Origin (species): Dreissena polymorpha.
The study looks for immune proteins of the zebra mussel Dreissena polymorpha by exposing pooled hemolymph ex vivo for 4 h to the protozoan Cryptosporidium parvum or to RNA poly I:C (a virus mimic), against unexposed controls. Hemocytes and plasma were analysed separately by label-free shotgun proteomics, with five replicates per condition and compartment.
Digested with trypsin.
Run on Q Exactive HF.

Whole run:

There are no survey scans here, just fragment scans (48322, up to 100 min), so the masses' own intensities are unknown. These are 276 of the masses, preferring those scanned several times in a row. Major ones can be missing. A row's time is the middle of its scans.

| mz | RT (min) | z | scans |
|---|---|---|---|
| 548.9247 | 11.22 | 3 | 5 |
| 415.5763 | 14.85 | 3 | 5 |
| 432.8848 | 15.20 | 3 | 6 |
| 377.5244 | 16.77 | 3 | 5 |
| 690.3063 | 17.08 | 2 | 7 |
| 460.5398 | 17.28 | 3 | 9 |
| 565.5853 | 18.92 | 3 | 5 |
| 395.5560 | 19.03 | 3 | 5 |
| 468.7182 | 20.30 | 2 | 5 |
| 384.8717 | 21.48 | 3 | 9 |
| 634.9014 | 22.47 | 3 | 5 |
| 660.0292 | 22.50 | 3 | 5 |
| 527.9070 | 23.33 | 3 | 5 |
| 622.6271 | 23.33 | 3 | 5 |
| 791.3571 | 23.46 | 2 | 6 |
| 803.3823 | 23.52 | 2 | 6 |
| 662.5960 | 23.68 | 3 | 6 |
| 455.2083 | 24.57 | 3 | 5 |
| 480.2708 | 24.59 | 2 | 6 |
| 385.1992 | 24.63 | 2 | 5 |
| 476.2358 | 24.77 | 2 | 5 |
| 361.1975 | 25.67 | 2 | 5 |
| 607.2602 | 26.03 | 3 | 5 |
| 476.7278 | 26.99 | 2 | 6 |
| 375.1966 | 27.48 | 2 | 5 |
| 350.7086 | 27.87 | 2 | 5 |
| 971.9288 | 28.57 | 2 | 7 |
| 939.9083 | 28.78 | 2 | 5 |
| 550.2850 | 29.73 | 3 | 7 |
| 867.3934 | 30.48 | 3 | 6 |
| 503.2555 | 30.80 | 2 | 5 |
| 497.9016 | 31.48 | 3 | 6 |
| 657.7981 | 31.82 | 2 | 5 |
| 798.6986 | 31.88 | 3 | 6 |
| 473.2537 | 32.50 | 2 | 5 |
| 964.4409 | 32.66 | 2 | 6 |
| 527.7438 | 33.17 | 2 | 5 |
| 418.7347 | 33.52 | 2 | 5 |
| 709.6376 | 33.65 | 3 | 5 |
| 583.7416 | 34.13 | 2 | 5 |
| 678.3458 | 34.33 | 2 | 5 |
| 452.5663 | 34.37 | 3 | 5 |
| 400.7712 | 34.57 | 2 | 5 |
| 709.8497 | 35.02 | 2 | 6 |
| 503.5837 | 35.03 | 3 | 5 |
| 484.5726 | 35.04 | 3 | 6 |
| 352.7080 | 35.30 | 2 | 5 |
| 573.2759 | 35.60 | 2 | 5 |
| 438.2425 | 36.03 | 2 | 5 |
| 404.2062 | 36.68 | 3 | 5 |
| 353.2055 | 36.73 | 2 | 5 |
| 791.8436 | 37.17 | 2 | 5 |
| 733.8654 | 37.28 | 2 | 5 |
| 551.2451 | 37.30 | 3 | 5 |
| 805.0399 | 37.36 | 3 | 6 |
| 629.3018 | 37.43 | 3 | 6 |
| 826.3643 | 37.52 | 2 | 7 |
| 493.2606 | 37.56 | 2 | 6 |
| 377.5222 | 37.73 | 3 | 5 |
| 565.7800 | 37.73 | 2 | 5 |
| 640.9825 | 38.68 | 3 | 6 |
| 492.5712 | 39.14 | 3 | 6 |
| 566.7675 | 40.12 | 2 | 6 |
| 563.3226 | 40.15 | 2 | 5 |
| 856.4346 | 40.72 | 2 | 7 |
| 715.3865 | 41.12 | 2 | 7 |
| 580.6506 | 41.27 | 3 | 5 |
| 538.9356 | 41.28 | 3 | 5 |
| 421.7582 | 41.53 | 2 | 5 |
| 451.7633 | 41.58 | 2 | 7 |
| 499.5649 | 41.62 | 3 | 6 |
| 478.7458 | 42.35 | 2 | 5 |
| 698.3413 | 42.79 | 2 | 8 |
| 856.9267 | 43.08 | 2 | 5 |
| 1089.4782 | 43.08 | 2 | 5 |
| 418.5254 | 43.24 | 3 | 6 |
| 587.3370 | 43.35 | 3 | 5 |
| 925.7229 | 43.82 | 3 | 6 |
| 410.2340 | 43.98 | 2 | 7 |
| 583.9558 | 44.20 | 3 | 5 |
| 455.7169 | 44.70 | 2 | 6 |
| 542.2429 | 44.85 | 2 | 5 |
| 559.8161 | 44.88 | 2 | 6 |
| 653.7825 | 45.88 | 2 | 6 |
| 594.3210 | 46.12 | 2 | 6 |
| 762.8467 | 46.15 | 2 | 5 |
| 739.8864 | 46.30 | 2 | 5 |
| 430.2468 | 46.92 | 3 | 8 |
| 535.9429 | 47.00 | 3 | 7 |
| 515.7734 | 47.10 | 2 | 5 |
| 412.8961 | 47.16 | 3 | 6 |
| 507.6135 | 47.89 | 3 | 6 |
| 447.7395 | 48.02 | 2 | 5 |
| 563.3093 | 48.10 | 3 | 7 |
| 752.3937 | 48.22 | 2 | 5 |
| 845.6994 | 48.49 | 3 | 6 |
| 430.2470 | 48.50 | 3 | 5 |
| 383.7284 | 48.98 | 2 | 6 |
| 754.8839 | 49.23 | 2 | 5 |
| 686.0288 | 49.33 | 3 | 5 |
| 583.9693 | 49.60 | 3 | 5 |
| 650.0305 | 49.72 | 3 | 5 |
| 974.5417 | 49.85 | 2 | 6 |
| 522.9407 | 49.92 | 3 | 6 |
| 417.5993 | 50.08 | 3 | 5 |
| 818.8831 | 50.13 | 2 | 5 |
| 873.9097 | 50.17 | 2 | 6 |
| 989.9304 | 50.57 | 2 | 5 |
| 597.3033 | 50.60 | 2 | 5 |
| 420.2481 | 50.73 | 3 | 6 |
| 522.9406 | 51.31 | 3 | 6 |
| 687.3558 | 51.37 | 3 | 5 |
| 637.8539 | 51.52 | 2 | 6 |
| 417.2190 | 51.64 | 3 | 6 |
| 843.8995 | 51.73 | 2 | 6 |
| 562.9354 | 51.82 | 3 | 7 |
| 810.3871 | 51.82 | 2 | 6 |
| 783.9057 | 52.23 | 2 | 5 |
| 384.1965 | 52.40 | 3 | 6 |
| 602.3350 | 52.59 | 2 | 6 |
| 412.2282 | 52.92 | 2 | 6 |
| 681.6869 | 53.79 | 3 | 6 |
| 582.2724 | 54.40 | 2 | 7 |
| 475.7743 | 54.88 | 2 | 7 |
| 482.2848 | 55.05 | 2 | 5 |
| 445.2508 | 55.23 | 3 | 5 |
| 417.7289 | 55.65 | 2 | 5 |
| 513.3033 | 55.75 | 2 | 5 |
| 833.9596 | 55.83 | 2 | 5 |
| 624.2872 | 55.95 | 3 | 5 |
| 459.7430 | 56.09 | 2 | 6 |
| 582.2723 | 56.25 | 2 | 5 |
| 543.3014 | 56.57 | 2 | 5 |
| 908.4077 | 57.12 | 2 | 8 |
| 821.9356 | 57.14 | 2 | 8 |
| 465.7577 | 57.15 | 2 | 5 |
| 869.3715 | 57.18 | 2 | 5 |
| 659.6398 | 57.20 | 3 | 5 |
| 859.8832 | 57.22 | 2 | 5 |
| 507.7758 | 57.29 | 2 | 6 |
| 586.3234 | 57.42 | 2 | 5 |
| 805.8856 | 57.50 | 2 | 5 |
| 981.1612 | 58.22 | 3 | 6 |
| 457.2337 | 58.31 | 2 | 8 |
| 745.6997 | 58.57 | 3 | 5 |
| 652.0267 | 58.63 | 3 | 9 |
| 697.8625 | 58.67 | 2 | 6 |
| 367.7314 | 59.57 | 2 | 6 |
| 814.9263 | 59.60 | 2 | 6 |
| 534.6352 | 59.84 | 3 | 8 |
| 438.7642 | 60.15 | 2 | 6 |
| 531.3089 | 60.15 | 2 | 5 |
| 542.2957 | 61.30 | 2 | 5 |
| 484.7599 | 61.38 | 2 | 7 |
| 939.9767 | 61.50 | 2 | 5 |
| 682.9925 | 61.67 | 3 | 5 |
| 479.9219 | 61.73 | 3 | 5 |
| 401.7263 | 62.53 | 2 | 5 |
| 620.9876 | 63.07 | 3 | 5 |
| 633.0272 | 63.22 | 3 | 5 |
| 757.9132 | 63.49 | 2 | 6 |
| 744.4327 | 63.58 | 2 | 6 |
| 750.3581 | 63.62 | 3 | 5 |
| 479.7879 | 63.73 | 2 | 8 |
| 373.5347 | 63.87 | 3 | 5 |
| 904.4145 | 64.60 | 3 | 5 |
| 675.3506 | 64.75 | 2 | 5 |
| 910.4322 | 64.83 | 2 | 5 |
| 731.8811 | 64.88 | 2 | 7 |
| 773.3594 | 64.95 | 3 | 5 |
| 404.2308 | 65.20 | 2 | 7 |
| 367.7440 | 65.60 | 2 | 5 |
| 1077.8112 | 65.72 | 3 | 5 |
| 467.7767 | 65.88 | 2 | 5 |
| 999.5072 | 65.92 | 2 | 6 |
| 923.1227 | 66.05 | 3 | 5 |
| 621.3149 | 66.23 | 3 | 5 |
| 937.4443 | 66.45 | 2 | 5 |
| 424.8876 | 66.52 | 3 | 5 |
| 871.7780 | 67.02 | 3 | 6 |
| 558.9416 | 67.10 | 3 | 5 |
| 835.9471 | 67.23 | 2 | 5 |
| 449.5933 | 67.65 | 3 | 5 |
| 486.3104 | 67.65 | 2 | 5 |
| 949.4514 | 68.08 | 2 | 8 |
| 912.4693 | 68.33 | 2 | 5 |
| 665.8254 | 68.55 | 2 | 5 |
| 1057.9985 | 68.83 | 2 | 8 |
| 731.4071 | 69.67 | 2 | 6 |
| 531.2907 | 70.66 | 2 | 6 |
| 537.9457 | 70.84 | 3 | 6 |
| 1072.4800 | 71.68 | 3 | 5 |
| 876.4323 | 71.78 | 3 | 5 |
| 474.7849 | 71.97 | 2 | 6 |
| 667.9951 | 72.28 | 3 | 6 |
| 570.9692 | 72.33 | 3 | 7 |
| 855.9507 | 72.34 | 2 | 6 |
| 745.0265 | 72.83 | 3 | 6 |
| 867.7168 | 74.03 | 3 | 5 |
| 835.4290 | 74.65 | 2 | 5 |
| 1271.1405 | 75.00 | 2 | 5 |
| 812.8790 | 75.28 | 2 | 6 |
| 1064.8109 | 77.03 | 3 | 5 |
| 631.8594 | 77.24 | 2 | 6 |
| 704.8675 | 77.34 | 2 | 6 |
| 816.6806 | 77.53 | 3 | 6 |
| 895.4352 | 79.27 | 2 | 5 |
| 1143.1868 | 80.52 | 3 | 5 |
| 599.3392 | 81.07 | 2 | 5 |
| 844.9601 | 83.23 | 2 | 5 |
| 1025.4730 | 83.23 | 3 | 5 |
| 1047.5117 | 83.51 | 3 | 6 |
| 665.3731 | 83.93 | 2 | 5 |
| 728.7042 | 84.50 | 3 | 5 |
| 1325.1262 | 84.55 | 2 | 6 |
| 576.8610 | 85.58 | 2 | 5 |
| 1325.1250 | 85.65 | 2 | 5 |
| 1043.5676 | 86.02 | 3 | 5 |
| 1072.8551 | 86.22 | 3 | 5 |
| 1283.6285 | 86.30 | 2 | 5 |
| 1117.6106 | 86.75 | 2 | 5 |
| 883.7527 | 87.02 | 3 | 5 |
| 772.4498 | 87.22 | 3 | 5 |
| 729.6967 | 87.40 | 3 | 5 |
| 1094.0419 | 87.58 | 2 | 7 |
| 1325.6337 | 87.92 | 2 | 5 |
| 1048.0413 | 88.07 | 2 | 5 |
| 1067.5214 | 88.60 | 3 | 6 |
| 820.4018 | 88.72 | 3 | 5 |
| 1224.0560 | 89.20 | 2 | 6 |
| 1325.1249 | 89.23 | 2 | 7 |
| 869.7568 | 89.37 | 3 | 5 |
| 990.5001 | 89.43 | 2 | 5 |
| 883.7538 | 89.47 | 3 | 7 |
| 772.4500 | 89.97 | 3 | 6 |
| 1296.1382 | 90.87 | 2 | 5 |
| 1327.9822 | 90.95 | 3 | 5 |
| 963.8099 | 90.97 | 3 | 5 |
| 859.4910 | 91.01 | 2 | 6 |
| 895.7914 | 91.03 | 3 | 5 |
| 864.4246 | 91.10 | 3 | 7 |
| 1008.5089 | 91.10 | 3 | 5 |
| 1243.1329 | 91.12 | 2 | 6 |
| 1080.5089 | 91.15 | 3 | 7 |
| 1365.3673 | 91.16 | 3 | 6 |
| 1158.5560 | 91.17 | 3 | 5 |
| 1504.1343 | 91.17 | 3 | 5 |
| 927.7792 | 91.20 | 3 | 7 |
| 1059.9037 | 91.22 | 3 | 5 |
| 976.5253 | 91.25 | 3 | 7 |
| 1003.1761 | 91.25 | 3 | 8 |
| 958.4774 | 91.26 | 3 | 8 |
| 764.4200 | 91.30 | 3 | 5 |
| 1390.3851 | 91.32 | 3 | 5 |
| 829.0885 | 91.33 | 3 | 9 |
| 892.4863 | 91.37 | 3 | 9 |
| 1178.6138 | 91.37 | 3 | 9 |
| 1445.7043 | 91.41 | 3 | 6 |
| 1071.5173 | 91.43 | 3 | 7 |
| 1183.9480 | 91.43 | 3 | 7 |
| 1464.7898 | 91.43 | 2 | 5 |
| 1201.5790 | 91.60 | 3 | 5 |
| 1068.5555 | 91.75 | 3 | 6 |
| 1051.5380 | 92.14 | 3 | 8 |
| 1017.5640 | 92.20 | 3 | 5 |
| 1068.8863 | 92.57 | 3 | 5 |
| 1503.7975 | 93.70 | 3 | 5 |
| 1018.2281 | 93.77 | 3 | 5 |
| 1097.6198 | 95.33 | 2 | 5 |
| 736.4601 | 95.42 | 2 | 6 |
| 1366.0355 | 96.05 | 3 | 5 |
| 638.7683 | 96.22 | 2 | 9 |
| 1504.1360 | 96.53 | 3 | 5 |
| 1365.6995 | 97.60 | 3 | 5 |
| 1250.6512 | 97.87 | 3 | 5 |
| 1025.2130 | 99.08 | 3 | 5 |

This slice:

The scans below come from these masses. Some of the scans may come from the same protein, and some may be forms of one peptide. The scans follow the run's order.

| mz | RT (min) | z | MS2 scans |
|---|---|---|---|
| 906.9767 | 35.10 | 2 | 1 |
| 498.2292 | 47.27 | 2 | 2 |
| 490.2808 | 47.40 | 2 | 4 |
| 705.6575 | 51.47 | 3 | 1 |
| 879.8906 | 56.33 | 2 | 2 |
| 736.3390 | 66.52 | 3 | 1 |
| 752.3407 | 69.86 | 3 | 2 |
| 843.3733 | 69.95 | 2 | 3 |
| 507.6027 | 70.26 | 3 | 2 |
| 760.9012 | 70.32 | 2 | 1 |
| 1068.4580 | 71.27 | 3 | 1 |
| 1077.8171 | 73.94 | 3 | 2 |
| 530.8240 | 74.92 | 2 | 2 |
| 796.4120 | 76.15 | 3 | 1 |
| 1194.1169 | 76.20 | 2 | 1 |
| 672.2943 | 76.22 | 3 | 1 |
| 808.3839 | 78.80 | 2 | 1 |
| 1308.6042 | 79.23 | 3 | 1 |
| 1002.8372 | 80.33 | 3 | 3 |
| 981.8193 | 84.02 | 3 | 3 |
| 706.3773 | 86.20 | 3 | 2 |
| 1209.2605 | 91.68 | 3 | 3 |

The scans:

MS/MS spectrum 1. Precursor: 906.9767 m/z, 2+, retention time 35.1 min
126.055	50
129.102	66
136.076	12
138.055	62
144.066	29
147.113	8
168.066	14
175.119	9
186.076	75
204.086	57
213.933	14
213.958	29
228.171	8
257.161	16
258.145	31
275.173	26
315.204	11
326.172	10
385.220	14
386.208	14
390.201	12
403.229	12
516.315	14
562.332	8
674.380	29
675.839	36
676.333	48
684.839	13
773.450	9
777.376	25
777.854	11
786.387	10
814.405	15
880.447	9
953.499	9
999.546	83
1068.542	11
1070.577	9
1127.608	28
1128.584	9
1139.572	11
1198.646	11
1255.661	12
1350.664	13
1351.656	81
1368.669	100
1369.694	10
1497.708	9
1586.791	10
Assignments: 147.113 y1 +K | 275.173 y2 +Q | 403.229 y3 +Q | 516.315 y4 +L | 674.380 y6 +SA | 773.450 y7 +V | 999.546 y9 +PE | 1070.577 y10 +A | 1127.608 y11 +G | 1198.646 y12 +A | 1255.661 y13 +G | 228.171 b2 +VK | 814.405 b9 | 1139.572 b12 +PEV | 129.102 y1-H2O | 257.161 y2-H2O | 258.145 y2-NH3 | 385.220 y3-H2O | 386.208 y3-NH3 | 326.172 b3-NH3 | 315.204 a3
What it could be:
1. VKDNTGAGAPEVSALQQK [confident]
Protein: Sushi, von Willebrand factor type A, EGF and pentraxin domain-containing protein 1 (DPMN_082738, A0A9D3Y9T2)

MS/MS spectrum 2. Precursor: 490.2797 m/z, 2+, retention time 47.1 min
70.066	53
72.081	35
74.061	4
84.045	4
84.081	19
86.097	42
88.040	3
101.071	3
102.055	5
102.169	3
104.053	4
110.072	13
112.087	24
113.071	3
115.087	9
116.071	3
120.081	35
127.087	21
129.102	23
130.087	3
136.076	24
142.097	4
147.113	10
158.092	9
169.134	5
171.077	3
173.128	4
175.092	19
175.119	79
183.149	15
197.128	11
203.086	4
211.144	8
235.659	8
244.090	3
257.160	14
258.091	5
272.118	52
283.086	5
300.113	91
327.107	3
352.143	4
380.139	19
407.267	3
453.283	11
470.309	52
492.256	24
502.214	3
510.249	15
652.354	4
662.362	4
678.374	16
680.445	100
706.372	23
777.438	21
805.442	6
Assignments: 175.119 y1 +R | 470.309 y4 +PVV | 235.659 y4 2+ | 680.445 y6 +PL | 300.113 b2 +C(pyrocam)R | 510.249 b4 +PL | 706.372 b6 +PV | 805.442 b7 +V | 158.092 y1-NH3 | 257.160 y2-NH3 | 453.283 y4-NH3 | 283.086 b2-NH3 | 380.139 b3-NH3 | 272.118 a2 | 678.374 a6 | 169.134 int PV-CO | 183.149 int PL-CO | 197.128 int PV | 211.144 int PL | 407.267 int PLPV | 70.066 imm P | 72.081 imm V | 86.097 imm L/I | 112.087 imm R-NH3
What it could be:
1. C(pyrocam)RPLPVVR [possible]
Protein: Sushi, von Willebrand factor type A, EGF and pentraxin domain-containing protein 1 (DPMN_082738, A0A9D3Y9T2), if the peptide is right

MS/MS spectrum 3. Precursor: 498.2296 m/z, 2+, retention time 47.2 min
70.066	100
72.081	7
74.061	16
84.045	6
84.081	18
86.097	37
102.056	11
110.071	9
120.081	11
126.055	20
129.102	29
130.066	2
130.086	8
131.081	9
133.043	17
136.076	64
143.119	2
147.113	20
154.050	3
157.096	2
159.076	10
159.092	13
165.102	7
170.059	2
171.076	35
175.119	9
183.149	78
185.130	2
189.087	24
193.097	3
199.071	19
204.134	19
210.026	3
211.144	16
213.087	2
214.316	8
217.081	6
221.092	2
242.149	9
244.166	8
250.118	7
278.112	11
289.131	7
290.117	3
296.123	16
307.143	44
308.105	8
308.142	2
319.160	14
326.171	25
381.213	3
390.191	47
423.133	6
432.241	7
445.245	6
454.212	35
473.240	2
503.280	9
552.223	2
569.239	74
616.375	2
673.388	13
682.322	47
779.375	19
Assignments: 147.113 y1 +K | 307.143 y2 +C(cam) | 454.212 y3 +F | 569.239 y4 +D | 682.322 y5 +I | 779.375 y6 +P | 390.191 y6 2+ | 217.081 b2 +ES | 129.102 y1-H2O | 130.086 y1-NH3 | 289.131 y2-H2O | 290.117 y2-NH3 | 199.071 b2-H2O | 296.123 b3-H2O | 102.056 a1 | 189.087 a2 | 183.149 int PI-CO | 211.144 int PI | 308.105 int FC(cam) | 326.171 int PID | 423.133 int DFC(cam) | 473.240 int PIDF | 70.066 imm P | 84.045 imm E-H2O | 84.081 imm K-NH3 | 86.097 imm L/I | 120.081 imm F | 133.043 imm C(cam)
What it could be:
1. ESPIDFC(cam)K [confident]
Protein: Sushi, von Willebrand factor type A, EGF and pentraxin domain-containing protein 1 (DPMN_082738, A0A9D3Y9T2)

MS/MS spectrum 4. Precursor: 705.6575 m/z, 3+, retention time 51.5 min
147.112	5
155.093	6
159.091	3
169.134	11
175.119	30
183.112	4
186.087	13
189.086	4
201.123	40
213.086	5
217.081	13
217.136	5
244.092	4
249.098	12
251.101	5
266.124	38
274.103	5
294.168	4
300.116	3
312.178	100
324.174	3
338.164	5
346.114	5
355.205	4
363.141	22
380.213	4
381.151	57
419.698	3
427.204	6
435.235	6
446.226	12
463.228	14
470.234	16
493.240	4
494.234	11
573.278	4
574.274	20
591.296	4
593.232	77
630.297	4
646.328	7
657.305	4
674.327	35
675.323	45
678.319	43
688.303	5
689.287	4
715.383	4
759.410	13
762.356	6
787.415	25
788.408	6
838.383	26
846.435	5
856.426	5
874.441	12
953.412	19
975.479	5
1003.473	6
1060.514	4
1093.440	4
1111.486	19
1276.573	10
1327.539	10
Assignments: 175.119 y1 +R | 312.178 y2 +H | 427.204 y3 +D | 574.274 y4 +F | 675.323 y5 +T | 338.164 y5 2+ | 838.383 y6 +Y | 419.698 y6 2+ | 953.412 y7 +D | 1111.486 y9 +GT | 1327.539 y11 +SE | 355.205 b3 +TPR | 470.234 b4 +N(deam) | 674.327 b6 +GF | 787.415 b7 +I | 874.441 b8 +S | 1003.473 b9 +E | 1060.514 b10 +G | 1276.573 b12 +TD | 294.168 y2-H2O | 657.305 b6-NH3 | 856.426 b8-H2O | 493.240 b9-H2O 2+ | 646.328 a6 | 759.410 a7 | 183.112 int IS-H2O | 189.086 int SE-CO | 201.123 int IS | 217.081 int SE | 274.103 int SEG | 573.278 int PRN(deam)GF
What it could be:
1. TPRN(deam)GFISEGTDYTFDHR selected as M+1 [probable]
Protein: Sushi, von Willebrand factor type A, EGF and pentraxin domain-containing protein 1 (DPMN_082738, A0A9D3Y9T2)

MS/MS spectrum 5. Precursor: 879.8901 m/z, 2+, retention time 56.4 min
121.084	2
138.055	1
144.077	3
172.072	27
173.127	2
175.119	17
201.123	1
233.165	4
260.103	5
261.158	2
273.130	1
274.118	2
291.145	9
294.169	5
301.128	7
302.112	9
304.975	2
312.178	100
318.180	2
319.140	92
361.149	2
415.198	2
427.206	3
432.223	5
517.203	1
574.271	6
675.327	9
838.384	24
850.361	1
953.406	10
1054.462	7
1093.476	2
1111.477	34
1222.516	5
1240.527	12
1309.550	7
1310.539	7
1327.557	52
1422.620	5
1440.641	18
Assignments: 175.119 y1 +R | 312.178 y2 +H | 427.206 y3 +D | 574.271 y4 +F | 675.327 y5 +T | 838.384 y6 +Y | 953.406 y7 +D | 1054.462 y8 +T | 1111.477 y9 +G | 1240.527 y10 +E | 1327.557 y11 +S | 1440.641 y12 +I | 172.072 b2 +NG | 319.140 b3 +F | 432.223 b4 +I | 294.169 y2-H2O | 1093.476 y9-H2O | 1222.516 y10-H2O | 1309.550 y11-H2O | 1310.539 y11-NH3 | 1422.620 y12-H2O | 301.128 b3-H2O | 302.112 b3-NH3 | 415.198 b4-NH3 | 144.077 a2 | 291.145 a3 | 173.127 int IS-CO | 201.123 int IS | 233.165 int FI-CO | 261.158 int FI | 318.180 int GFI
What it could be:
1. NGFISEGTDYTFDHR [confident]
Protein: Sushi, von Willebrand factor type A, EGF and pentraxin domain-containing protein 1 (DPMN_082738, A0A9D3Y9T2)

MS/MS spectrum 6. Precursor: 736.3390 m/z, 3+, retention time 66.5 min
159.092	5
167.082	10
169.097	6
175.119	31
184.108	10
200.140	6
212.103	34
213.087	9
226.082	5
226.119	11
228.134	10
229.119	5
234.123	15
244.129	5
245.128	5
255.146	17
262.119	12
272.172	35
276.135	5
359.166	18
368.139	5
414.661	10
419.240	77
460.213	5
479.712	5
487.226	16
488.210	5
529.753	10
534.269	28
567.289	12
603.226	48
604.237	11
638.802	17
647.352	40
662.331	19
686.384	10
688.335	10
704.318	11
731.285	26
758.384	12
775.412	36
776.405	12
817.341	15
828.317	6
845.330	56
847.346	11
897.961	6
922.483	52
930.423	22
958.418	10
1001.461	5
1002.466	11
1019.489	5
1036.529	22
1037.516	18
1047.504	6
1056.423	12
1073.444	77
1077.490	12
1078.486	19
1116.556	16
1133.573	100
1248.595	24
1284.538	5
Assignments: 175.119 y1 +R | 272.172 y2 +P | 419.240 y3 +F | 534.269 y4 +D | 647.352 y5 +L | 775.412 y6 +Q | 922.483 y7 +F | 1036.529 y8 +N | 1133.573 y9 +P | 567.289 y9 2+ | 1248.595 y10 +D | 488.210 b4 | 603.226 b5 +D | 731.285 b6 +Q | 845.330 b7 +N | 958.418 b8 +I | 479.712 b8 2+ | 1073.444 b9 +D | 1284.538 b11 +PN | 255.146 y2-NH3 | 758.384 y6-NH3 | 1019.489 y8-NH3 | 1116.556 y9-NH3 | 828.317 b7-NH3 | 414.661 b7-NH3 2+ | 1056.423 b9-NH3 | 817.341 a7 | 930.423 a8 | 184.108 int PN-CO | 200.140 int NI-CO | 212.103 int PN | 213.087 int DP | 228.134 int NI | 229.119 int ID | 234.123 int NF-CO | 245.128 int FP | 262.119 int NF | 276.135 int FQ
What it could be:
1. GRNC(cam)DQNIDPNFQLDFPR selected as M+1 [confident]
Protein: Sushi, von Willebrand factor type A, EGF and pentraxin domain-containing protein 1 (DPMN_082738, A0A9D3Y9T2)

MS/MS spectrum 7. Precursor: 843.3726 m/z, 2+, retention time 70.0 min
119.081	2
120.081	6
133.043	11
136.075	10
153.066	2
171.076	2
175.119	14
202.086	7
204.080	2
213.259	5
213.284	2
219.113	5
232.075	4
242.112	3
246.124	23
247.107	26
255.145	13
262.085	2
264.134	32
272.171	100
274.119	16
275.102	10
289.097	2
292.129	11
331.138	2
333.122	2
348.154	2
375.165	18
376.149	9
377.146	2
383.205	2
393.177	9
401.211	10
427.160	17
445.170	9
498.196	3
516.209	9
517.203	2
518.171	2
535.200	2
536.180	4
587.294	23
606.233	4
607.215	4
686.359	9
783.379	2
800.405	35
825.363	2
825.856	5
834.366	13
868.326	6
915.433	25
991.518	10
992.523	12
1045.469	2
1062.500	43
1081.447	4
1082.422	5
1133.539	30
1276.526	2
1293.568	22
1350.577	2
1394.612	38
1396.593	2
Assignments: 175.119 y1 +R | 272.171 y2 +P | 401.211 y3 +E | 587.294 y4 +W | 686.359 y5 +V | 800.405 y6 +N | 915.433 y7 +D | 1062.500 y8 +F | 1133.539 y9 +A | 1293.568 y10 +C(cam) | 1394.612 y11 +T | 292.129 b2 +QY | 393.177 b3 +T | 255.145 y2-NH3 | 383.205 y3-H2O | 783.379 y6-NH3 | 1045.469 y8-NH3 | 274.119 b2-H2O | 275.102 b2-NH3 | 375.165 b3-H2O | 376.149 b3-NH3 | 535.200 b4-H2O | 536.180 b4-NH3 | 606.233 b5-H2O | 607.215 b5-NH3 | 868.326 b7-H2O | 1081.447 b9-H2O | 1082.422 b9-NH3 | 264.134 a2 | 834.366 parent-H2O 2+ | 204.080 int C(cam)A-CO | 219.113 int AF | 232.075 int C(cam)A | 262.085 int TC(cam) | 333.122 int TC(cam)A | 377.146 int FDN | 120.081 imm F | 133.043 imm C(cam) | 136.075 imm Y
What it could be:
1. QYTC(cam)AFDNVWEPR [confident]
Protein: Sushi, von Willebrand factor type A, EGF and pentraxin domain-containing protein 1 (DPMN_082738, A0A9D3Y9T2)

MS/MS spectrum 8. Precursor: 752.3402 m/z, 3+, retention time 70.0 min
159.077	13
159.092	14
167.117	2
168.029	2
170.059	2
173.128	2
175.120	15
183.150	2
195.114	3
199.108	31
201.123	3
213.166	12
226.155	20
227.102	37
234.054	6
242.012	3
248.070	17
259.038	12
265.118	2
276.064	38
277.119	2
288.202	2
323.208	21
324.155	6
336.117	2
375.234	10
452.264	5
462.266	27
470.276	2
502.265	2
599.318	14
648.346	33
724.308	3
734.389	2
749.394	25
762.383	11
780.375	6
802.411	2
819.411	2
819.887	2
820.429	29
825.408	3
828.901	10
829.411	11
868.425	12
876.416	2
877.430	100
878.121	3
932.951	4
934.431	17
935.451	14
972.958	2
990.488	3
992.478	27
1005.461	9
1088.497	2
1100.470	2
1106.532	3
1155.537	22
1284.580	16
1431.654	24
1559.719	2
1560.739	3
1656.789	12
Assignments: 175.120 y1 +R | 288.202 y2 +L | 375.234 y3 +S | 462.266 y4 +S | 648.346 y5 +W | 749.394 y6 +T | 820.429 y7 +A | 935.451 y8 +D | 992.478 y9 +G | 1155.537 y10 +Y | 1284.580 y11 +E | 1431.654 y12 +F | 780.375 y13 2+ +K | 1656.789 y14 +P | 828.901 y14 2+ | 877.430 y15 2+ +P | 990.488 y17 2+ +PE | 276.064 b2 +DC(cam) | 1100.470 b9 | 802.411 y7-H2O | 868.425 y15-H2O 2+ | 932.951 y16-H2O 2+ | 248.070 a2 | 167.117 int PP-CO | 173.128 int SL-CO | 195.114 int PP | 199.108 int PE-CO | 201.123 int SL | 226.155 int PK | 227.102 int PE | 277.119 int FE | 323.208 int PPK | 324.155 int PEP | 336.117 int YGD | 470.276 int PPKF | 502.265 int PKFE | 599.318 int PPKFE | 762.383 int PPKFEY | 159.092 imm W
What it could be:
1. DC(cam)PEPPKFEYGDATWSSLR [confident]
Protein: Sushi, von Willebrand factor type A, EGF and pentraxin domain-containing protein 1 (DPMN_082738, A0A9D3Y9T2)

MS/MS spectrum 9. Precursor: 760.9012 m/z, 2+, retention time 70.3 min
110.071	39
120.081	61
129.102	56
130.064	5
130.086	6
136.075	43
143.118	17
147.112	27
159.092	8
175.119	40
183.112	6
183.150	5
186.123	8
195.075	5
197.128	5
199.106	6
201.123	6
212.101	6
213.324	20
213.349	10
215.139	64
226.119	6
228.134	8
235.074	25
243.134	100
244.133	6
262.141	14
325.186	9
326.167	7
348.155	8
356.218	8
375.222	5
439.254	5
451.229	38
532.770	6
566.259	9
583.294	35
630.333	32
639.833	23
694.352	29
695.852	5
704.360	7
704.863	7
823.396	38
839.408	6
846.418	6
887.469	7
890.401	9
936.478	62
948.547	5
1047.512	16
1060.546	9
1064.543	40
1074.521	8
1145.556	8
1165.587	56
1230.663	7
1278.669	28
Assignments: 175.119 y1 +R | 451.229 y3 +FE | 566.259 y4 +D | 694.352 y5 +K | 823.396 y6 +E | 936.478 y7 +L | 1064.543 y8 +Q | 532.770 y8 2+ | 1165.587 y9 +T | 583.294 y9 2+ | 1278.669 y10 +L | 639.833 y10 2+ | 704.360 y11 2+ +E | 243.134 b2 +IE | 356.218 b3 +L | 1047.512 y8-NH3 | 695.852 y11-NH3 2+ | 439.254 b4-H2O | 215.139 a2 | 120.081 imm F | 704.863 y11 2+ 13C
What it could be:
1. IELTQLEKDFER [confident]
Protein: Sushi, von Willebrand factor type A, EGF and pentraxin domain-containing protein 1 (DPMN_082738, A0A9D3Y9T2)

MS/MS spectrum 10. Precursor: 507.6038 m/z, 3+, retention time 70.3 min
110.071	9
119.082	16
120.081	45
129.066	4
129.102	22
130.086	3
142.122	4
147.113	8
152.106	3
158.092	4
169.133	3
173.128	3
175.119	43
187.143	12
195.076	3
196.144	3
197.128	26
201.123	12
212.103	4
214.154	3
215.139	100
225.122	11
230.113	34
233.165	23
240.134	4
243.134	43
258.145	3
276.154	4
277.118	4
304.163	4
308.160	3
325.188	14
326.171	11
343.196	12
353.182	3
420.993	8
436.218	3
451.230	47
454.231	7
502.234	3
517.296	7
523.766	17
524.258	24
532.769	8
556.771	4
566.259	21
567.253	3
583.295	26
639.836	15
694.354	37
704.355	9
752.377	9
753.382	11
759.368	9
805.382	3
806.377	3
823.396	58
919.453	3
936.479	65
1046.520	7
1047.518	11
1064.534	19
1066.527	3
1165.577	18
The same neutral mass as scan 9, at another charge and at about the same time. Recurring here: scan 9's y6, y7, y8, y8 2+, y9, y9 2+, y10 2+ and y11 2+.
Assignments: 175.119 y1 +R | 304.163 y2 +E | 451.230 y3 +F | 566.259 y4 +D | 694.354 y5 +K | 823.396 y6 +E | 936.479 y7 +L | 1064.534 y8 +Q | 532.769 y8 2+ | 1165.577 y9 +T | 583.295 y9 2+ | 639.836 y10 2+ +L | 704.355 y11 2+ +E | 243.134 b2 +IE | 158.092 y1-NH3 | 805.382 y6-H2O | 806.377 y6-NH3 | 919.453 y7-NH3 | 1046.520 y8-H2O | 1047.518 y8-NH3 | 523.766 y8-H2O 2+ | 524.258 y8-NH3 2+ | 225.122 b2-H2O | 215.139 a2 | 212.103 int TQ-H2O | 230.113 int TQ | 240.134 int EK-H2O | 258.145 int EK | 277.118 int FE | 325.188 int LTQ-H2O | 343.196 int LTQ | 120.081 imm F
What it could be:
1. IELTQLEKDFER [confident]
Protein: Sushi, von Willebrand factor type A, EGF and pentraxin domain-containing protein 1 (DPMN_082738, A0A9D3Y9T2)

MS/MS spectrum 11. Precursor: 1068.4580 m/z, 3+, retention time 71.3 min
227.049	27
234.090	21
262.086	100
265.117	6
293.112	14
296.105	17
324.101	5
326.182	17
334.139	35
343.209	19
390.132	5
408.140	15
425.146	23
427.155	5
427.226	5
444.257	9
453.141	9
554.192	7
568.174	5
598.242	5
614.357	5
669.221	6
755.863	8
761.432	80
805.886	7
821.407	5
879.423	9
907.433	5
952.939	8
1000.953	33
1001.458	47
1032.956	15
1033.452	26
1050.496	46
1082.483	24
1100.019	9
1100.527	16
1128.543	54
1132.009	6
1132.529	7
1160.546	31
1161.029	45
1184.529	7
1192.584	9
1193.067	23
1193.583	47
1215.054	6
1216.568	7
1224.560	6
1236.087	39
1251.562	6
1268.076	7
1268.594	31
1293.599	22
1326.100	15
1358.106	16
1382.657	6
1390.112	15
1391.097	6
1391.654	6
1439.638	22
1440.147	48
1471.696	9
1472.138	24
Assignments: 343.209 y3 +PAR | 444.257 y4 +T | 614.357 y6 +AV | 761.432 y7 +F | 1193.583 y11 | 805.886 y14 2+ +TC(cam)R | 879.423 y15 2+ +F | 952.939 y16 2+ +M(ox) | 1032.956 y17 2+ +C(cam) | 1082.483 y18 2+ +V | 1132.009 y19 2+ +V | 1160.546 y20 2+ +G | 1224.560 y21 2+ +Q | 1268.076 y22 2+ +S | 1390.112 y24 2+ +ED | 262.086 b2 +TC(cam) | 425.146 b3 +Y | 554.192 b4 +E | 669.221 b5 +D | 326.182 y3-NH3 | 427.226 y4-NH3 | 1000.953 y17-CH4SO 2+ | 1050.496 y18-CH4SO 2+ | 1100.019 y19-CH4SO 2+ | 1236.087 y22-CH4SO 2+ | 1358.106 y24-CH4SO 2+ | 234.090 a2 | 334.139 int DFA | 408.140 int YED | 453.141 int C(cam)YE | 1001.458 y17-CH4SO 2+ 13C | 1033.452 y17 2+ 13C | 1100.527 y19-CH4SO 2+ 13C
What it could be:
1. TC(cam)YEDSQGVVC(cam)M(ox)FTC(cam)RPGYDFAVTPAR [confident]
Protein: Sushi, von Willebrand factor type A, EGF and pentraxin domain-containing protein 1 (DPMN_082738, A0A9D3Y9T2)

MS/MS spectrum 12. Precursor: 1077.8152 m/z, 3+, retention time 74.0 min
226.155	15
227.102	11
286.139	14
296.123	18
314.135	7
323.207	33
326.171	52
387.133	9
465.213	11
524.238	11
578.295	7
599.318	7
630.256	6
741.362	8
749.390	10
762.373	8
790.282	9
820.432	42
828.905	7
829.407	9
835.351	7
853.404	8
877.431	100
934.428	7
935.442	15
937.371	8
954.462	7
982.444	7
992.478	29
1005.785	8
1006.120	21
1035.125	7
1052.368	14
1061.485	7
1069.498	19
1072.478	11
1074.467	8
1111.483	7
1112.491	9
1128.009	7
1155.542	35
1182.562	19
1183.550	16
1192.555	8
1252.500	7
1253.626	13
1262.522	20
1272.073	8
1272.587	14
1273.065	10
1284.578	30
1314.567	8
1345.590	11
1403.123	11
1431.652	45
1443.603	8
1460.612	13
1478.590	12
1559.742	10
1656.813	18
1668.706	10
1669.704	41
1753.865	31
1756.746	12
Relative to scan 8, this peptide measures about 976.43 Da heavier. The peaks in common include that scan's y8, y9, y10, y11, y12, y14, y14 2+ and y15 2+. Shifted by that mass: scan 8's b2 to 1252.500 (b10 here).
Assignments: 749.390 y6 | 820.432 y7 +A | 935.442 y8 +D | 992.478 y9 +G | 1155.542 y10 +Y | 1284.578 y11 +E | 1431.652 y12 +F | 1559.742 y13 +K | 1656.813 y14 +P | 828.905 y14 2+ | 1753.865 y15 +P | 877.431 y15 2+ | 1128.009 y19 2+ | 1272.073 y21 2+ +C(cam)K | 1345.590 y22 2+ +F | 1403.123 y23 2+ +D | 314.135 b3 +ESP | 1252.500 b10 | 1478.590 b12 +PE | 1061.485 y18-H2O 2+ | 1183.550 y20-NH3 2+ | 296.123 b3-H2O | 524.238 b5-H2O | 1074.467 b9-H2O | 1111.483 b18-H2O 2+ | 286.139 a3 | 226.155 int PK | 227.102 int PE | 323.207 int PPK | 326.171 int PID | 387.133 int C(cam)PE | 599.318 int PPKFE | 829.407 y14 2+ 13C
What it could be:
1. ESPIDFC(cam)KDC(cam)PEPPKFEYGDATWSSLR [confident]
Protein: Sushi, von Willebrand factor type A, EGF and pentraxin domain-containing protein 1 (DPMN_082738, A0A9D3Y9T2)

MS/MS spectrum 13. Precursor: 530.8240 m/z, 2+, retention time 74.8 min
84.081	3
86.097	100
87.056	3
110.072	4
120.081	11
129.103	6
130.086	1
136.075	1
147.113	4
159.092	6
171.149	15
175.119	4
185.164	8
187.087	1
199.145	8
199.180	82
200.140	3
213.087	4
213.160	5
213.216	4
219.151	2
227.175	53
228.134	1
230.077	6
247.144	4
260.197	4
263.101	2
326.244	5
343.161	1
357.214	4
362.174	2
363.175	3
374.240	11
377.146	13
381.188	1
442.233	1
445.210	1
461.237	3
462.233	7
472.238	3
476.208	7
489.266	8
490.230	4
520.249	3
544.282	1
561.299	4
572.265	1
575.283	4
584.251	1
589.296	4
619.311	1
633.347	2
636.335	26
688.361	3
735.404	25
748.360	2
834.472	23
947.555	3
Assignments: 147.113 y1 +K | 260.197 y2 +I | 374.240 y3 +N | 489.266 y4 +D | 636.335 y5 +F | 735.404 y6 +V | 834.472 y7 +V | 947.555 y8 +L | 227.175 b2 +LL | 326.244 b3 +V | 129.103 y1-H2O | 130.086 y1-NH3 | 357.214 y3-NH3 | 472.238 y4-NH3 | 619.311 y5-NH3 | 199.180 a2 | 171.149 int VV-CO | 185.164 int LV-CO | 199.145 int VV | 200.140 int NI-CO | 213.160 int LV | 219.151 int VF-CO | 228.134 int NI | 230.077 int DN | 247.144 int VF | 263.101 int FD | 343.161 int DNI | 362.174 int VFD | 377.146 int FDN | 461.237 int VVFD | 490.230 int FDNI | 84.081 imm K-NH3 | 86.097 imm L/I | 87.056 imm N | 120.081 imm F
What it could be:
1. LLVVFDNIK [confident]
Protein: Sushi, von Willebrand factor type A, EGF and pentraxin domain-containing protein 1 (DPMN_082738, A0A9D3Y9T2)

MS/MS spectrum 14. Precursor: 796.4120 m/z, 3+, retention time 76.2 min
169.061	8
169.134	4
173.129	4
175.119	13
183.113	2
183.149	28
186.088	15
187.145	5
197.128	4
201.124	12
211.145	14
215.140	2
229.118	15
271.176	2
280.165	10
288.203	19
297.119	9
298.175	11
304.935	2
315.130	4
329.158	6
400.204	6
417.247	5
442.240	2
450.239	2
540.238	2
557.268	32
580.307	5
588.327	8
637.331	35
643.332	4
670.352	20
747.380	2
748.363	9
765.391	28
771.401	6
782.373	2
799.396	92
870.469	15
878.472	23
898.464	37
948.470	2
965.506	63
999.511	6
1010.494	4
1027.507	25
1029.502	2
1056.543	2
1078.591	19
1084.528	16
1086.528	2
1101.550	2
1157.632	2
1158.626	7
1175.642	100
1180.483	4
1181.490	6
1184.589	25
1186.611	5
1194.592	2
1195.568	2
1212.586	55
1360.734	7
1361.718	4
Assignments: 175.119 y1 +R | 288.203 y2 +L | 417.247 y3 +E | 580.307 y4 +Y | 637.331 y5 +G | 765.391 y6 +Q | 878.472 y7 +L | 965.506 y8 +S | 1078.591 y9 +L | 1175.642 y10 +P | 588.327 y10 2+ | 1360.734 y12 +GQ | 329.158 b3 +RGD | 442.240 b4 +L | 557.268 b5 +D | 670.352 b6 +L | 799.396 b7 +E | 400.204 b7 2+ | 898.464 b8 +V | 1027.507 b9 +E | 1084.528 b10 +G | 1212.586 b11 +Q | 271.176 y2-NH3 | 747.380 y6-H2O | 748.363 y6-NH3 | 1157.632 y10-H2O | 1158.626 y10-NH3 | 540.238 b5-NH3 | 782.373 b7-NH3 | 1195.568 b11-NH3 | 771.401 a7 | 870.469 a8 | 999.511 a9 | 1184.589 a11 | 173.129 int LS-CO | 183.113 int LS-H2O | 183.149 int PL-CO | 186.088 int GQ | 201.124 int LS | 211.145 int PL | 229.118 int DL | 280.165 int PLS-H2O | 297.119 int EGQ-H2O | 298.175 int PLS | 315.130 int EGQ
What it could be:
1. RGDLDLEVEGQPLSLQGYELR [confident]
Protein: Sushi, von Willebrand factor type A, EGF and pentraxin domain-containing protein 1 (DPMN_082738, A0A9D3Y9T2)

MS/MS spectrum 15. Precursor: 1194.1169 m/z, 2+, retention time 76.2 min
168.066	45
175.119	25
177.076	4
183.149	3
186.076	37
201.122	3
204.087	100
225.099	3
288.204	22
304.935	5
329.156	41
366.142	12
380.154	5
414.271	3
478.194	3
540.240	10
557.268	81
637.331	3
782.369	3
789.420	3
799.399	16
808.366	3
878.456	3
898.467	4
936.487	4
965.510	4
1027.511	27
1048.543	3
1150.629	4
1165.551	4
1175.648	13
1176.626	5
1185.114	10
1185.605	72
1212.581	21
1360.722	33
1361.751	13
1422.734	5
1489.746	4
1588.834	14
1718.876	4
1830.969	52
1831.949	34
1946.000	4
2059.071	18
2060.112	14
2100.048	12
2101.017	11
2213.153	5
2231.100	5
Same neutral mass as scan 14, at another charge and at about the same time. Shared peaks include that scan's b9, b11, y1, y2, y5, y8, y10 and y12.
Assignments: 175.119 y1 +R | 288.204 y2 +L | 637.331 y5 +GYE | 965.510 y8 +SLQ | 1175.648 y10 +PL | 1360.722 y12 +GQ | 1489.746 y13 +E | 1588.834 y14 +V | 1830.969 y16 +LE | 1946.000 y17 +D | 2059.071 y18 +L | 2231.100 y20 +GD | 329.156 b3 +RGD | 557.268 b5 +LD | 799.399 b7 +LE | 898.467 b8 +V | 1027.511 b9 +E | 1212.581 b11 +GQ | 1422.734 b13 +PL | 2100.048 b19 | 540.240 b5-NH3 | 782.369 b7-NH3 | 1185.114 parent-H2O 2+ | 1185.605 parent-NH3 2+ | 201.122 int LS | 478.194 int QGYE
What it could be:
1. RGDLDLEVEGQPLSLQGYELR [confident]
Protein: Sushi, von Willebrand factor type A, EGF and pentraxin domain-containing protein 1 (DPMN_082738, A0A9D3Y9T2)

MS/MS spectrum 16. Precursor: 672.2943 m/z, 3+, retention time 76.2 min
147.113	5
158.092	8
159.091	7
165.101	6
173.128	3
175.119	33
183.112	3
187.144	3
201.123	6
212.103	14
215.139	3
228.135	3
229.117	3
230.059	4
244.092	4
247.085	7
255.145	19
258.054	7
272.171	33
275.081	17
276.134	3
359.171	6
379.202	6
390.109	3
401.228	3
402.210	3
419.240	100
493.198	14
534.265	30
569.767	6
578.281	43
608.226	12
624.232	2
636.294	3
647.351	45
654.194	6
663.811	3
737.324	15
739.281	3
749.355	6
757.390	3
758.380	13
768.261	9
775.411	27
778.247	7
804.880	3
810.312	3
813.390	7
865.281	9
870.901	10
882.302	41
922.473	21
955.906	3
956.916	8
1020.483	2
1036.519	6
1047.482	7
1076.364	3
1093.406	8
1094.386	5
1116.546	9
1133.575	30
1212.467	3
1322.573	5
Assignments: 175.119 y1 +R | 272.171 y2 +P | 419.240 y3 +F | 534.265 y4 +D | 647.351 y5 +L | 775.411 y6 +Q | 922.473 y7 +F | 1036.519 y8 +N | 1133.575 y9 +P | 749.355 y12 2+ +NID(na) | 813.390 y13 2+ +Q | 870.901 y14 2+ +D | 275.081 b2 +NC(cam) | 390.109 b3 +D | 882.302 b7 | 1093.406 b9 +PN | 158.092 y1-NH3 | 255.145 y2-NH3 | 401.228 y3-H2O | 402.210 y3-NH3 | 757.390 y6-H2O | 758.380 y6-NH3 | 379.202 y6-H2O 2+ | 1116.546 y9-NH3 | 804.880 y13-NH3 2+ | 258.054 b2-NH3 | 865.281 b7-NH3 | 1076.364 b9-NH3 | 247.085 a2 | 201.123 int LD-CO | 212.103 int PN | 228.135 int NI | 229.117 int LD | 244.092 int DQ | 276.134 int FQ | 359.171 int PNF | 493.198 int QNID(na)
What it could be:
1. NC(cam)DQNIDPNFQLDFPR, carrying a sodium ion in place of a proton (+21.982 Da) at an undetermined site [probable]
Protein: Sushi, von Willebrand factor type A, EGF and pentraxin domain-containing protein 1 (DPMN_082738, A0A9D3Y9T2)

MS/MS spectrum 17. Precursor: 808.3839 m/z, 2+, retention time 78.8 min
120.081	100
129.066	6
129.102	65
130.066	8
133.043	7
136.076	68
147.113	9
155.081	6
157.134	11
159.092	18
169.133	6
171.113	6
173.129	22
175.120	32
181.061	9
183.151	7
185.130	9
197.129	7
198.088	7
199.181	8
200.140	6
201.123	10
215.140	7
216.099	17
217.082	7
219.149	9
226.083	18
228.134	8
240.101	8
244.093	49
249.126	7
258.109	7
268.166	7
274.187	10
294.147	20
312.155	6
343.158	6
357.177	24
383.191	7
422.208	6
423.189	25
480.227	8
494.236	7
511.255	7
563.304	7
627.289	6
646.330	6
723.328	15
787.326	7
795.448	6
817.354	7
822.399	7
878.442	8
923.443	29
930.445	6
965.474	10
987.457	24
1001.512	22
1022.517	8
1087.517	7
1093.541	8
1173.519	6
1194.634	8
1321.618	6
Assignments: 147.113 y1 +K | 294.147 y2 +M(ox) | 480.227 y3 +W | 627.289 y4 +F | 787.326 y5 +C(cam) | 244.093 b2 +QD | 357.177 b3 +L | 1321.618 b11 | 129.102 y1-H2O | 723.328 y5-CH4SO | 822.399 y6-CH4SO | 923.443 y7-CH4SO | 1022.517 y8-CH4SO | 226.083 b2-H2O | 511.255 b5-H2O | 216.099 a2 | 120.081 imm F | 133.043 imm C(cam) | 159.092 imm W
What it could be:
1. QDLTAVTVC(cam)FWM(ox)K selected as M+1 [confident]
Protein: Sushi, von Willebrand factor type A, EGF and pentraxin domain-containing protein 1 (DPMN_082738, A0A9D3Y9T2)

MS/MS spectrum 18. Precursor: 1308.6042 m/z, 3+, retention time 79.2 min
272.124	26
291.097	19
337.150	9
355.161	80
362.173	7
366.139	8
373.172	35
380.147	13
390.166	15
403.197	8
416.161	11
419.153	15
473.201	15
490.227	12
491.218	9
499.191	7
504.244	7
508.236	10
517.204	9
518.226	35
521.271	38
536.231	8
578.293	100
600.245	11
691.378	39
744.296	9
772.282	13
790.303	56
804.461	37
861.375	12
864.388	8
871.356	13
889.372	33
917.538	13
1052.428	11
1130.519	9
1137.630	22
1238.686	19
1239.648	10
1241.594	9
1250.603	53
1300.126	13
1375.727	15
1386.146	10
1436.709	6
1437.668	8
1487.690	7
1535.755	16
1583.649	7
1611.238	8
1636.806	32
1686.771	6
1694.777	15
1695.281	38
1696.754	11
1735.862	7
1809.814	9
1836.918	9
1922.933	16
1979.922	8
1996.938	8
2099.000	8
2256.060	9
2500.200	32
Assignments: 521.271 y4 | 578.293 y5 +G | 691.378 y6 +L | 804.461 y7 +L | 917.538 y8 +I | 1137.630 y10 +GY | 1238.686 y11 +T | 1375.727 y12 +H | 1535.755 y13 +C(cam) | 1636.806 y14 +T | 1735.862 y15 +V | 1836.918 y16 +T | 1996.938 y17 +C(cam) | 2256.060 y20 +GTT | 2500.200 y22 +PF | 1250.603 y22 2+ | 1300.126 y23 2+ +V | 1386.146 y25 2+ +GD | 1436.709 y26 2+ +T | 1694.777 y31 2+ | 272.124 b3 +DGV | 373.172 b4 +T | 536.231 b5 +Y | 1052.428 b10 | 504.244 y4-NH3 | 1979.922 y17-NH3 | 1241.594 y22-H2O 2+ | 355.161 b4-H2O | 518.226 b5-H2O | 508.236 a5 | 403.197 int PFGT | 416.161 int PASC(cam) | 517.204 int PASC(cam)T | 1695.281 y31 2+ 13C
What it could be:
1. DGVTYPASC(cam)TTGDVPFGTTC(cam)TVTC(cam)HTGYILLGPYNK [confident]
Protein: Sushi, von Willebrand factor type A, EGF and pentraxin domain-containing protein 1 (DPMN_082738, A0A9D3Y9T2)

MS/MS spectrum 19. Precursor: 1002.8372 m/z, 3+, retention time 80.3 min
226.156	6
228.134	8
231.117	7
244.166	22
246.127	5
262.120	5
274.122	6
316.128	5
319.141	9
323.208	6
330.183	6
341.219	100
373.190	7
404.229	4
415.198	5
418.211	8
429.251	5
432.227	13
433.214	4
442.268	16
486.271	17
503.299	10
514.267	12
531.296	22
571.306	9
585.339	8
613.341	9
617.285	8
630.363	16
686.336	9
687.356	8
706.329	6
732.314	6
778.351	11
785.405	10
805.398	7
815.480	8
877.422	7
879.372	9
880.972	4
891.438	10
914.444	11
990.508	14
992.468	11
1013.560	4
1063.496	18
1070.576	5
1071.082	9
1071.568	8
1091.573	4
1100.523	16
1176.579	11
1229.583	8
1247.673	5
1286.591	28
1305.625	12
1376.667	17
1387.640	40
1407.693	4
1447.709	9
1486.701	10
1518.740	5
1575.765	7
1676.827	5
Assignments: 244.166 y2 +PK | 341.219 y3 +P | 442.268 y4 +T | 571.306 y5 +E | 686.336 y6 +D | 785.405 y7 +V | 914.444 y8 +E | 1100.523 y9 +W | 1229.583 y10 +E | 1286.591 y11 +G | 1387.640 y12 +T | 1486.701 y13 +V | 418.211 b4 | 531.296 b5 +L | 630.363 b6 +V | 815.480 b8 +GK | 1013.560 b10 +PT | 1247.673 b12 +SF | 1407.693 b13 +C(cam) | 226.156 y2-H2O | 323.208 y3-H2O | 514.267 b5-NH3 | 613.341 b6-NH3 | 880.972 b17-NH3 2+ | 503.299 a5 | 228.134 int NL | 246.127 int C(cam)L-CO | 262.120 int FN | 274.122 int C(cam)L | 316.128 int EW | 319.141 int GFN | 373.190 int C(cam)LV | 415.198 int WEV | 432.227 int GFNL | 706.329 int PTSFC(cam)L
What it could be:
1. VGFNLVGKPTSFC(cam)LVTGEWEVDETPPK [confident]
Protein: Sushi, von Willebrand factor type A, EGF and pentraxin domain-containing protein 1 (DPMN_082738, A0A9D3Y9T2)
Likely co-fragmented peptide: MVVTGAAAEIALFDAC(cam)NPR, charge 2, m/z 1003.50; its peaks: 231.117 b2 | 330.183 b3 | 617.285 y5 | 732.314 y6 | 992.468 y8 | 1063.496 y9 | 1176.579 y10 | 1305.625 y11 | 1376.667 y12 | 1447.709 y13 | 1518.740 y14 | 1575.765 y15

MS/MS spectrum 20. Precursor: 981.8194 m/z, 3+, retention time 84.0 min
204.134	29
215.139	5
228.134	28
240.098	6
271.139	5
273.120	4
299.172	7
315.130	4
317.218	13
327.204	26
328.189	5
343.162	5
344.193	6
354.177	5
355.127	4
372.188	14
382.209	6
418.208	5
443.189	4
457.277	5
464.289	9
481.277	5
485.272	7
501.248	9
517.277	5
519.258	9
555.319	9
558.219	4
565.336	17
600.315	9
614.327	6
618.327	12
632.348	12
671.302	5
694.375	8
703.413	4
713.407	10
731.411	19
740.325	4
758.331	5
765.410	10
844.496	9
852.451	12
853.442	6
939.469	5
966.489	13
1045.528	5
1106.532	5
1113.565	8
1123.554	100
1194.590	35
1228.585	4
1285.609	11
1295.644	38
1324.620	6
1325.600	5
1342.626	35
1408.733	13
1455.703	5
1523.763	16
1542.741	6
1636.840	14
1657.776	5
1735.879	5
Assignments: 204.134 y2 +GK | 317.218 y3 +I | 464.289 y4 +F | 565.336 y5 +T | 694.375 y6 +E | 765.410 y7 +A | 852.451 y8 +S | 966.489 y9 +N | 1113.565 y10 +F | 1228.585 y11 +D | 1285.609 y12 +G | 1342.626 y13 +G | 1455.703 y14 +L | 1542.741 y15 +S | 1657.776 y16 +D | 215.139 b2 +IT | 485.272 b6 | 632.348 b7 +F | 731.411 b8 +V | 844.496 b9 +I | 418.208 y8-NH3 2+ | 1324.620 y13-H2O | 1325.600 y13-NH3 | 614.327 b7-H2O | 713.407 b8-H2O | 457.277 a6 | 703.413 a8 | 271.139 int GGGV | 273.120 int NSA | 299.172 int IGQ | 315.130 int GQE | 343.162 int LGGD | 443.189 int GQEQ
What it could be:
1. ITGGGVFVIGQEQDSLGGDFNSAETFIGK [confident]
Protein: Sushi, von Willebrand factor type A, EGF and pentraxin domain-containing protein 1 (DPMN_082738, A0A9D3Y9T2)
Likely co-fragmented peptide: NIVLDLTAPSGITWGSYR, charge 2, m/z 982.02; its peaks: 228.134 b2 | 327.204 b3 | 939.469 y8 | 1123.554 y10 | 1194.590 y11 | 1295.644 y12 | 1408.733 y13 | 1636.840 y15

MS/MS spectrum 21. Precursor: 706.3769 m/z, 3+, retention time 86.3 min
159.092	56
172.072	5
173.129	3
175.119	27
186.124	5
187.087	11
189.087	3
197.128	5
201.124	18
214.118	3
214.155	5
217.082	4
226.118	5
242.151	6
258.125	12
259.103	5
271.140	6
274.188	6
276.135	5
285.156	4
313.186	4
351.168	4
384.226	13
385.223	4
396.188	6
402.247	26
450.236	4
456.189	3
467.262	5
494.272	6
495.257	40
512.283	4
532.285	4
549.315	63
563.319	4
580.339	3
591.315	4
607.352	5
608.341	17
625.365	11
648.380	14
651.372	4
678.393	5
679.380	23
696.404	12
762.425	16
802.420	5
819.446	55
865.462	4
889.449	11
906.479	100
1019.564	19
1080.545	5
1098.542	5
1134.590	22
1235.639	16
Assignments: 175.119 y1 +R | 274.188 y2 +V | 402.247 y4 +GA | 549.315 y5 +F | 648.380 y6 +V | 762.425 y7 +N | 819.446 y8 +G | 906.479 y9 +S | 1019.564 y10 +I | 1134.590 y11 +D | 1235.639 y12 +T | 242.151 b2 +QL | 512.283 b5 +GNV | 625.365 b6 +I | 696.404 b7 +A | 385.223 y4-NH3 | 532.285 y5-NH3 | 802.420 y8-NH3 | 889.449 y9-NH3 | 396.188 b4-NH3 | 494.272 b5-H2O | 495.257 b5-NH3 | 607.352 b6-H2O | 608.341 b6-NH3 | 678.393 b7-H2O | 679.380 b7-NH3 | 865.462 b8-NH3 | 1080.545 b10-H2O | 214.155 a2 | 172.072 int GN | 173.129 int IS-CO | 186.124 int NV-CO | 189.087 int TD-CO | 201.124 int IS | 214.118 int NV | 217.082 int TD | 258.125 int AW | 259.103 int SGN | 271.140 int GNV | 276.135 int FGA | 285.156 int LGN | 384.226 int LGNV | 159.092 imm W
What it could be:
1. QLGNVIAWTDISGNVFGAVR [confident]
Protein: Sushi, von Willebrand factor type A, EGF and pentraxin domain-containing protein 1 (DPMN_082738, A0A9D3Y9T2)

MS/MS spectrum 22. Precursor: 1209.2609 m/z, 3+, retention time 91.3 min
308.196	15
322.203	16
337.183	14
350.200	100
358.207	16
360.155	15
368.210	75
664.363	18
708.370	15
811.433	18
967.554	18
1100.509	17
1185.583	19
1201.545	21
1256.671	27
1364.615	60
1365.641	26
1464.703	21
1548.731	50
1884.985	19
Assignments: 664.363 y6 | 811.433 y7 +F | 1100.509 y9 +C(cam)E | 1201.545 y10 +T | 1364.615 y11 +Y | 708.370 b7 | 1185.583 b12 | 1548.731 b15 +TDF | 360.155 int DFP
What it could be:
1. IEHGTVAFSSGVTDFPVGTFLVYTC(cam)EFGFELAK [probable]
Protein: Sushi, von Willebrand factor type A, EGF and pentraxin domain-containing protein 1 (DPMN_082738, A0A9D3Y9T2)

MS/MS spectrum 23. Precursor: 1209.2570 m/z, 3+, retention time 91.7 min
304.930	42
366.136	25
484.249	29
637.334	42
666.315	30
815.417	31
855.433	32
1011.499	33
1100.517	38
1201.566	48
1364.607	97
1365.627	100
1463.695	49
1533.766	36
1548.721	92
Same precursor as scan 22 and at about the same time. Shared peaks include scan 22's b15, y9, y10 and y11.
Assignments: 1100.517 y9 | 1201.566 y10 +T | 1364.607 y11 +Y | 1463.695 y12 +V | 637.334 b6 | 855.433 b8 +AF | 1548.721 b15 | 1011.499 b10-H2O
What it could be:
1. IEHGTVAFSSGVTDFPVGTFLVYTC(cam)EFGFELAK [possible]
Protein: Sushi, von Willebrand factor type A, EGF and pentraxin domain-containing protein 1 (DPMN_082738, A0A9D3Y9T2), if the peptide is right

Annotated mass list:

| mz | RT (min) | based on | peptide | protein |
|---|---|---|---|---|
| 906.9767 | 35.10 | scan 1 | VKDNTGAGAPEVSALQQK | Sushi, von Willebrand factor type A, EGF and pentraxin domain-containing protein 1 (A0A9D3Y9T2) |
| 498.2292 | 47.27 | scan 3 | ESPIDFC(cam)K | Sushi, von Willebrand factor type A, EGF and pentraxin domain-containing protein 1 (A0A9D3Y9T2) |
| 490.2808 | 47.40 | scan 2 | C(pyrocam)RPLPVVR (uncertain) | Sushi, von Willebrand factor type A, EGF and pentraxin domain-containing protein 1 (A0A9D3Y9T2), if the peptide is right |
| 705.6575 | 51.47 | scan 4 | TPRN(deam)GFISEGTDYTFDHR selected as M+1 | Sushi, von Willebrand factor type A, EGF and pentraxin domain-containing protein 1 (A0A9D3Y9T2) |
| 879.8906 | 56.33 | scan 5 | NGFISEGTDYTFDHR | Sushi, von Willebrand factor type A, EGF and pentraxin domain-containing protein 1 (A0A9D3Y9T2) |
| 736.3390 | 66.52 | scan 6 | GRNC(cam)DQNIDPNFQLDFPR selected as M+1 | Sushi, von Willebrand factor type A, EGF and pentraxin domain-containing protein 1 (A0A9D3Y9T2) |
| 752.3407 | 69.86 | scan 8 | DC(cam)PEPPKFEYGDATWSSLR | Sushi, von Willebrand factor type A, EGF and pentraxin domain-containing protein 1 (A0A9D3Y9T2) |
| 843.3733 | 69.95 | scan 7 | QYTC(cam)AFDNVWEPR | Sushi, von Willebrand factor type A, EGF and pentraxin domain-containing protein 1 (A0A9D3Y9T2) |
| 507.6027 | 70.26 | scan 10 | IELTQLEKDFER | Sushi, von Willebrand factor type A, EGF and pentraxin domain-containing protein 1 (A0A9D3Y9T2) |
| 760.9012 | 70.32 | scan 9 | IELTQLEKDFER | Sushi, von Willebrand factor type A, EGF and pentraxin domain-containing protein 1 (A0A9D3Y9T2) |
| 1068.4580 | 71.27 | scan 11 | TC(cam)YEDSQGVVC(cam)M(ox)FTC(cam)RPGYDFAVTPAR | Sushi, von Willebrand factor type A, EGF and pentraxin domain-containing protein 1 (A0A9D3Y9T2) |
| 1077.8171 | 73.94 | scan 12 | ESPIDFC(cam)KDC(cam)PEPPKFEYGDATWSSLR | Sushi, von Willebrand factor type A, EGF and pentraxin domain-containing protein 1 (A0A9D3Y9T2) |
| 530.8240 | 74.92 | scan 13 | LLVVFDNIK | Sushi, von Willebrand factor type A, EGF and pentraxin domain-containing protein 1 (A0A9D3Y9T2) |
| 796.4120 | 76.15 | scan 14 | RGDLDLEVEGQPLSLQGYELR | Sushi, von Willebrand factor type A, EGF and pentraxin domain-containing protein 1 (A0A9D3Y9T2) |
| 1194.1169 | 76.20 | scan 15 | RGDLDLEVEGQPLSLQGYELR | Sushi, von Willebrand factor type A, EGF and pentraxin domain-containing protein 1 (A0A9D3Y9T2) |
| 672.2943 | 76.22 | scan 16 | NC(cam)DQNIDPNFQLDFPR with a sodium ion in place of a proton (+21.982 Da) (unlocalised) | Sushi, von Willebrand factor type A, EGF and pentraxin domain-containing protein 1 (A0A9D3Y9T2) |
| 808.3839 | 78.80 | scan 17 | QDLTAVTVC(cam)FWM(ox)K selected as M+1 | Sushi, von Willebrand factor type A, EGF and pentraxin domain-containing protein 1 (A0A9D3Y9T2) |
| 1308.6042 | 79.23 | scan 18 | DGVTYPASC(cam)TTGDVPFGTTC(cam)TVTC(cam)HTGYILLGPYNK | Sushi, von Willebrand factor type A, EGF and pentraxin domain-containing protein 1 (A0A9D3Y9T2) |
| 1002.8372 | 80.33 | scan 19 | VGFNLVGKPTSFC(cam)LVTGEWEVDETPPK | Sushi, von Willebrand factor type A, EGF and pentraxin domain-containing protein 1 (A0A9D3Y9T2) |
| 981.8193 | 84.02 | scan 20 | ITGGGVFVIGQEQDSLGGDFNSAETFIGK | Sushi, von Willebrand factor type A, EGF and pentraxin domain-containing protein 1 (A0A9D3Y9T2) |
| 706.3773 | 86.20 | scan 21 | QLGNVIAWTDISGNVFGAVR | Sushi, von Willebrand factor type A, EGF and pentraxin domain-containing protein 1 (A0A9D3Y9T2) |
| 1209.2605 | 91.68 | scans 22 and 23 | IEHGTVAFSSGVTDFPVGTFLVYTC(cam)EFGFELAK | Sushi, von Willebrand factor type A, EGF and pentraxin domain-containing protein 1 (A0A9D3Y9T2) |

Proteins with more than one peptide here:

- Scans 1, 3, 4, 5, 6, 7, 8, 9, 10, 11, 12, 13, 14, 15, 16, 17, 18, 19, 20, 21 and 22: 19 peptides of Sushi, von Willebrand factor type A, EGF and pentraxin domain-containing protein 1 (DPMN_082738, A0A9D3Y9T2). These scans cover residues 507-542, 738-777, 812-823, 902-928, 937-957, 1385-1402, 1416-1428, 1513-1541, 1567-1613, 1624-1650, 1661-1678 and 1784-1816 of its 3661 residues. Scans 2 and 23 may belong here too.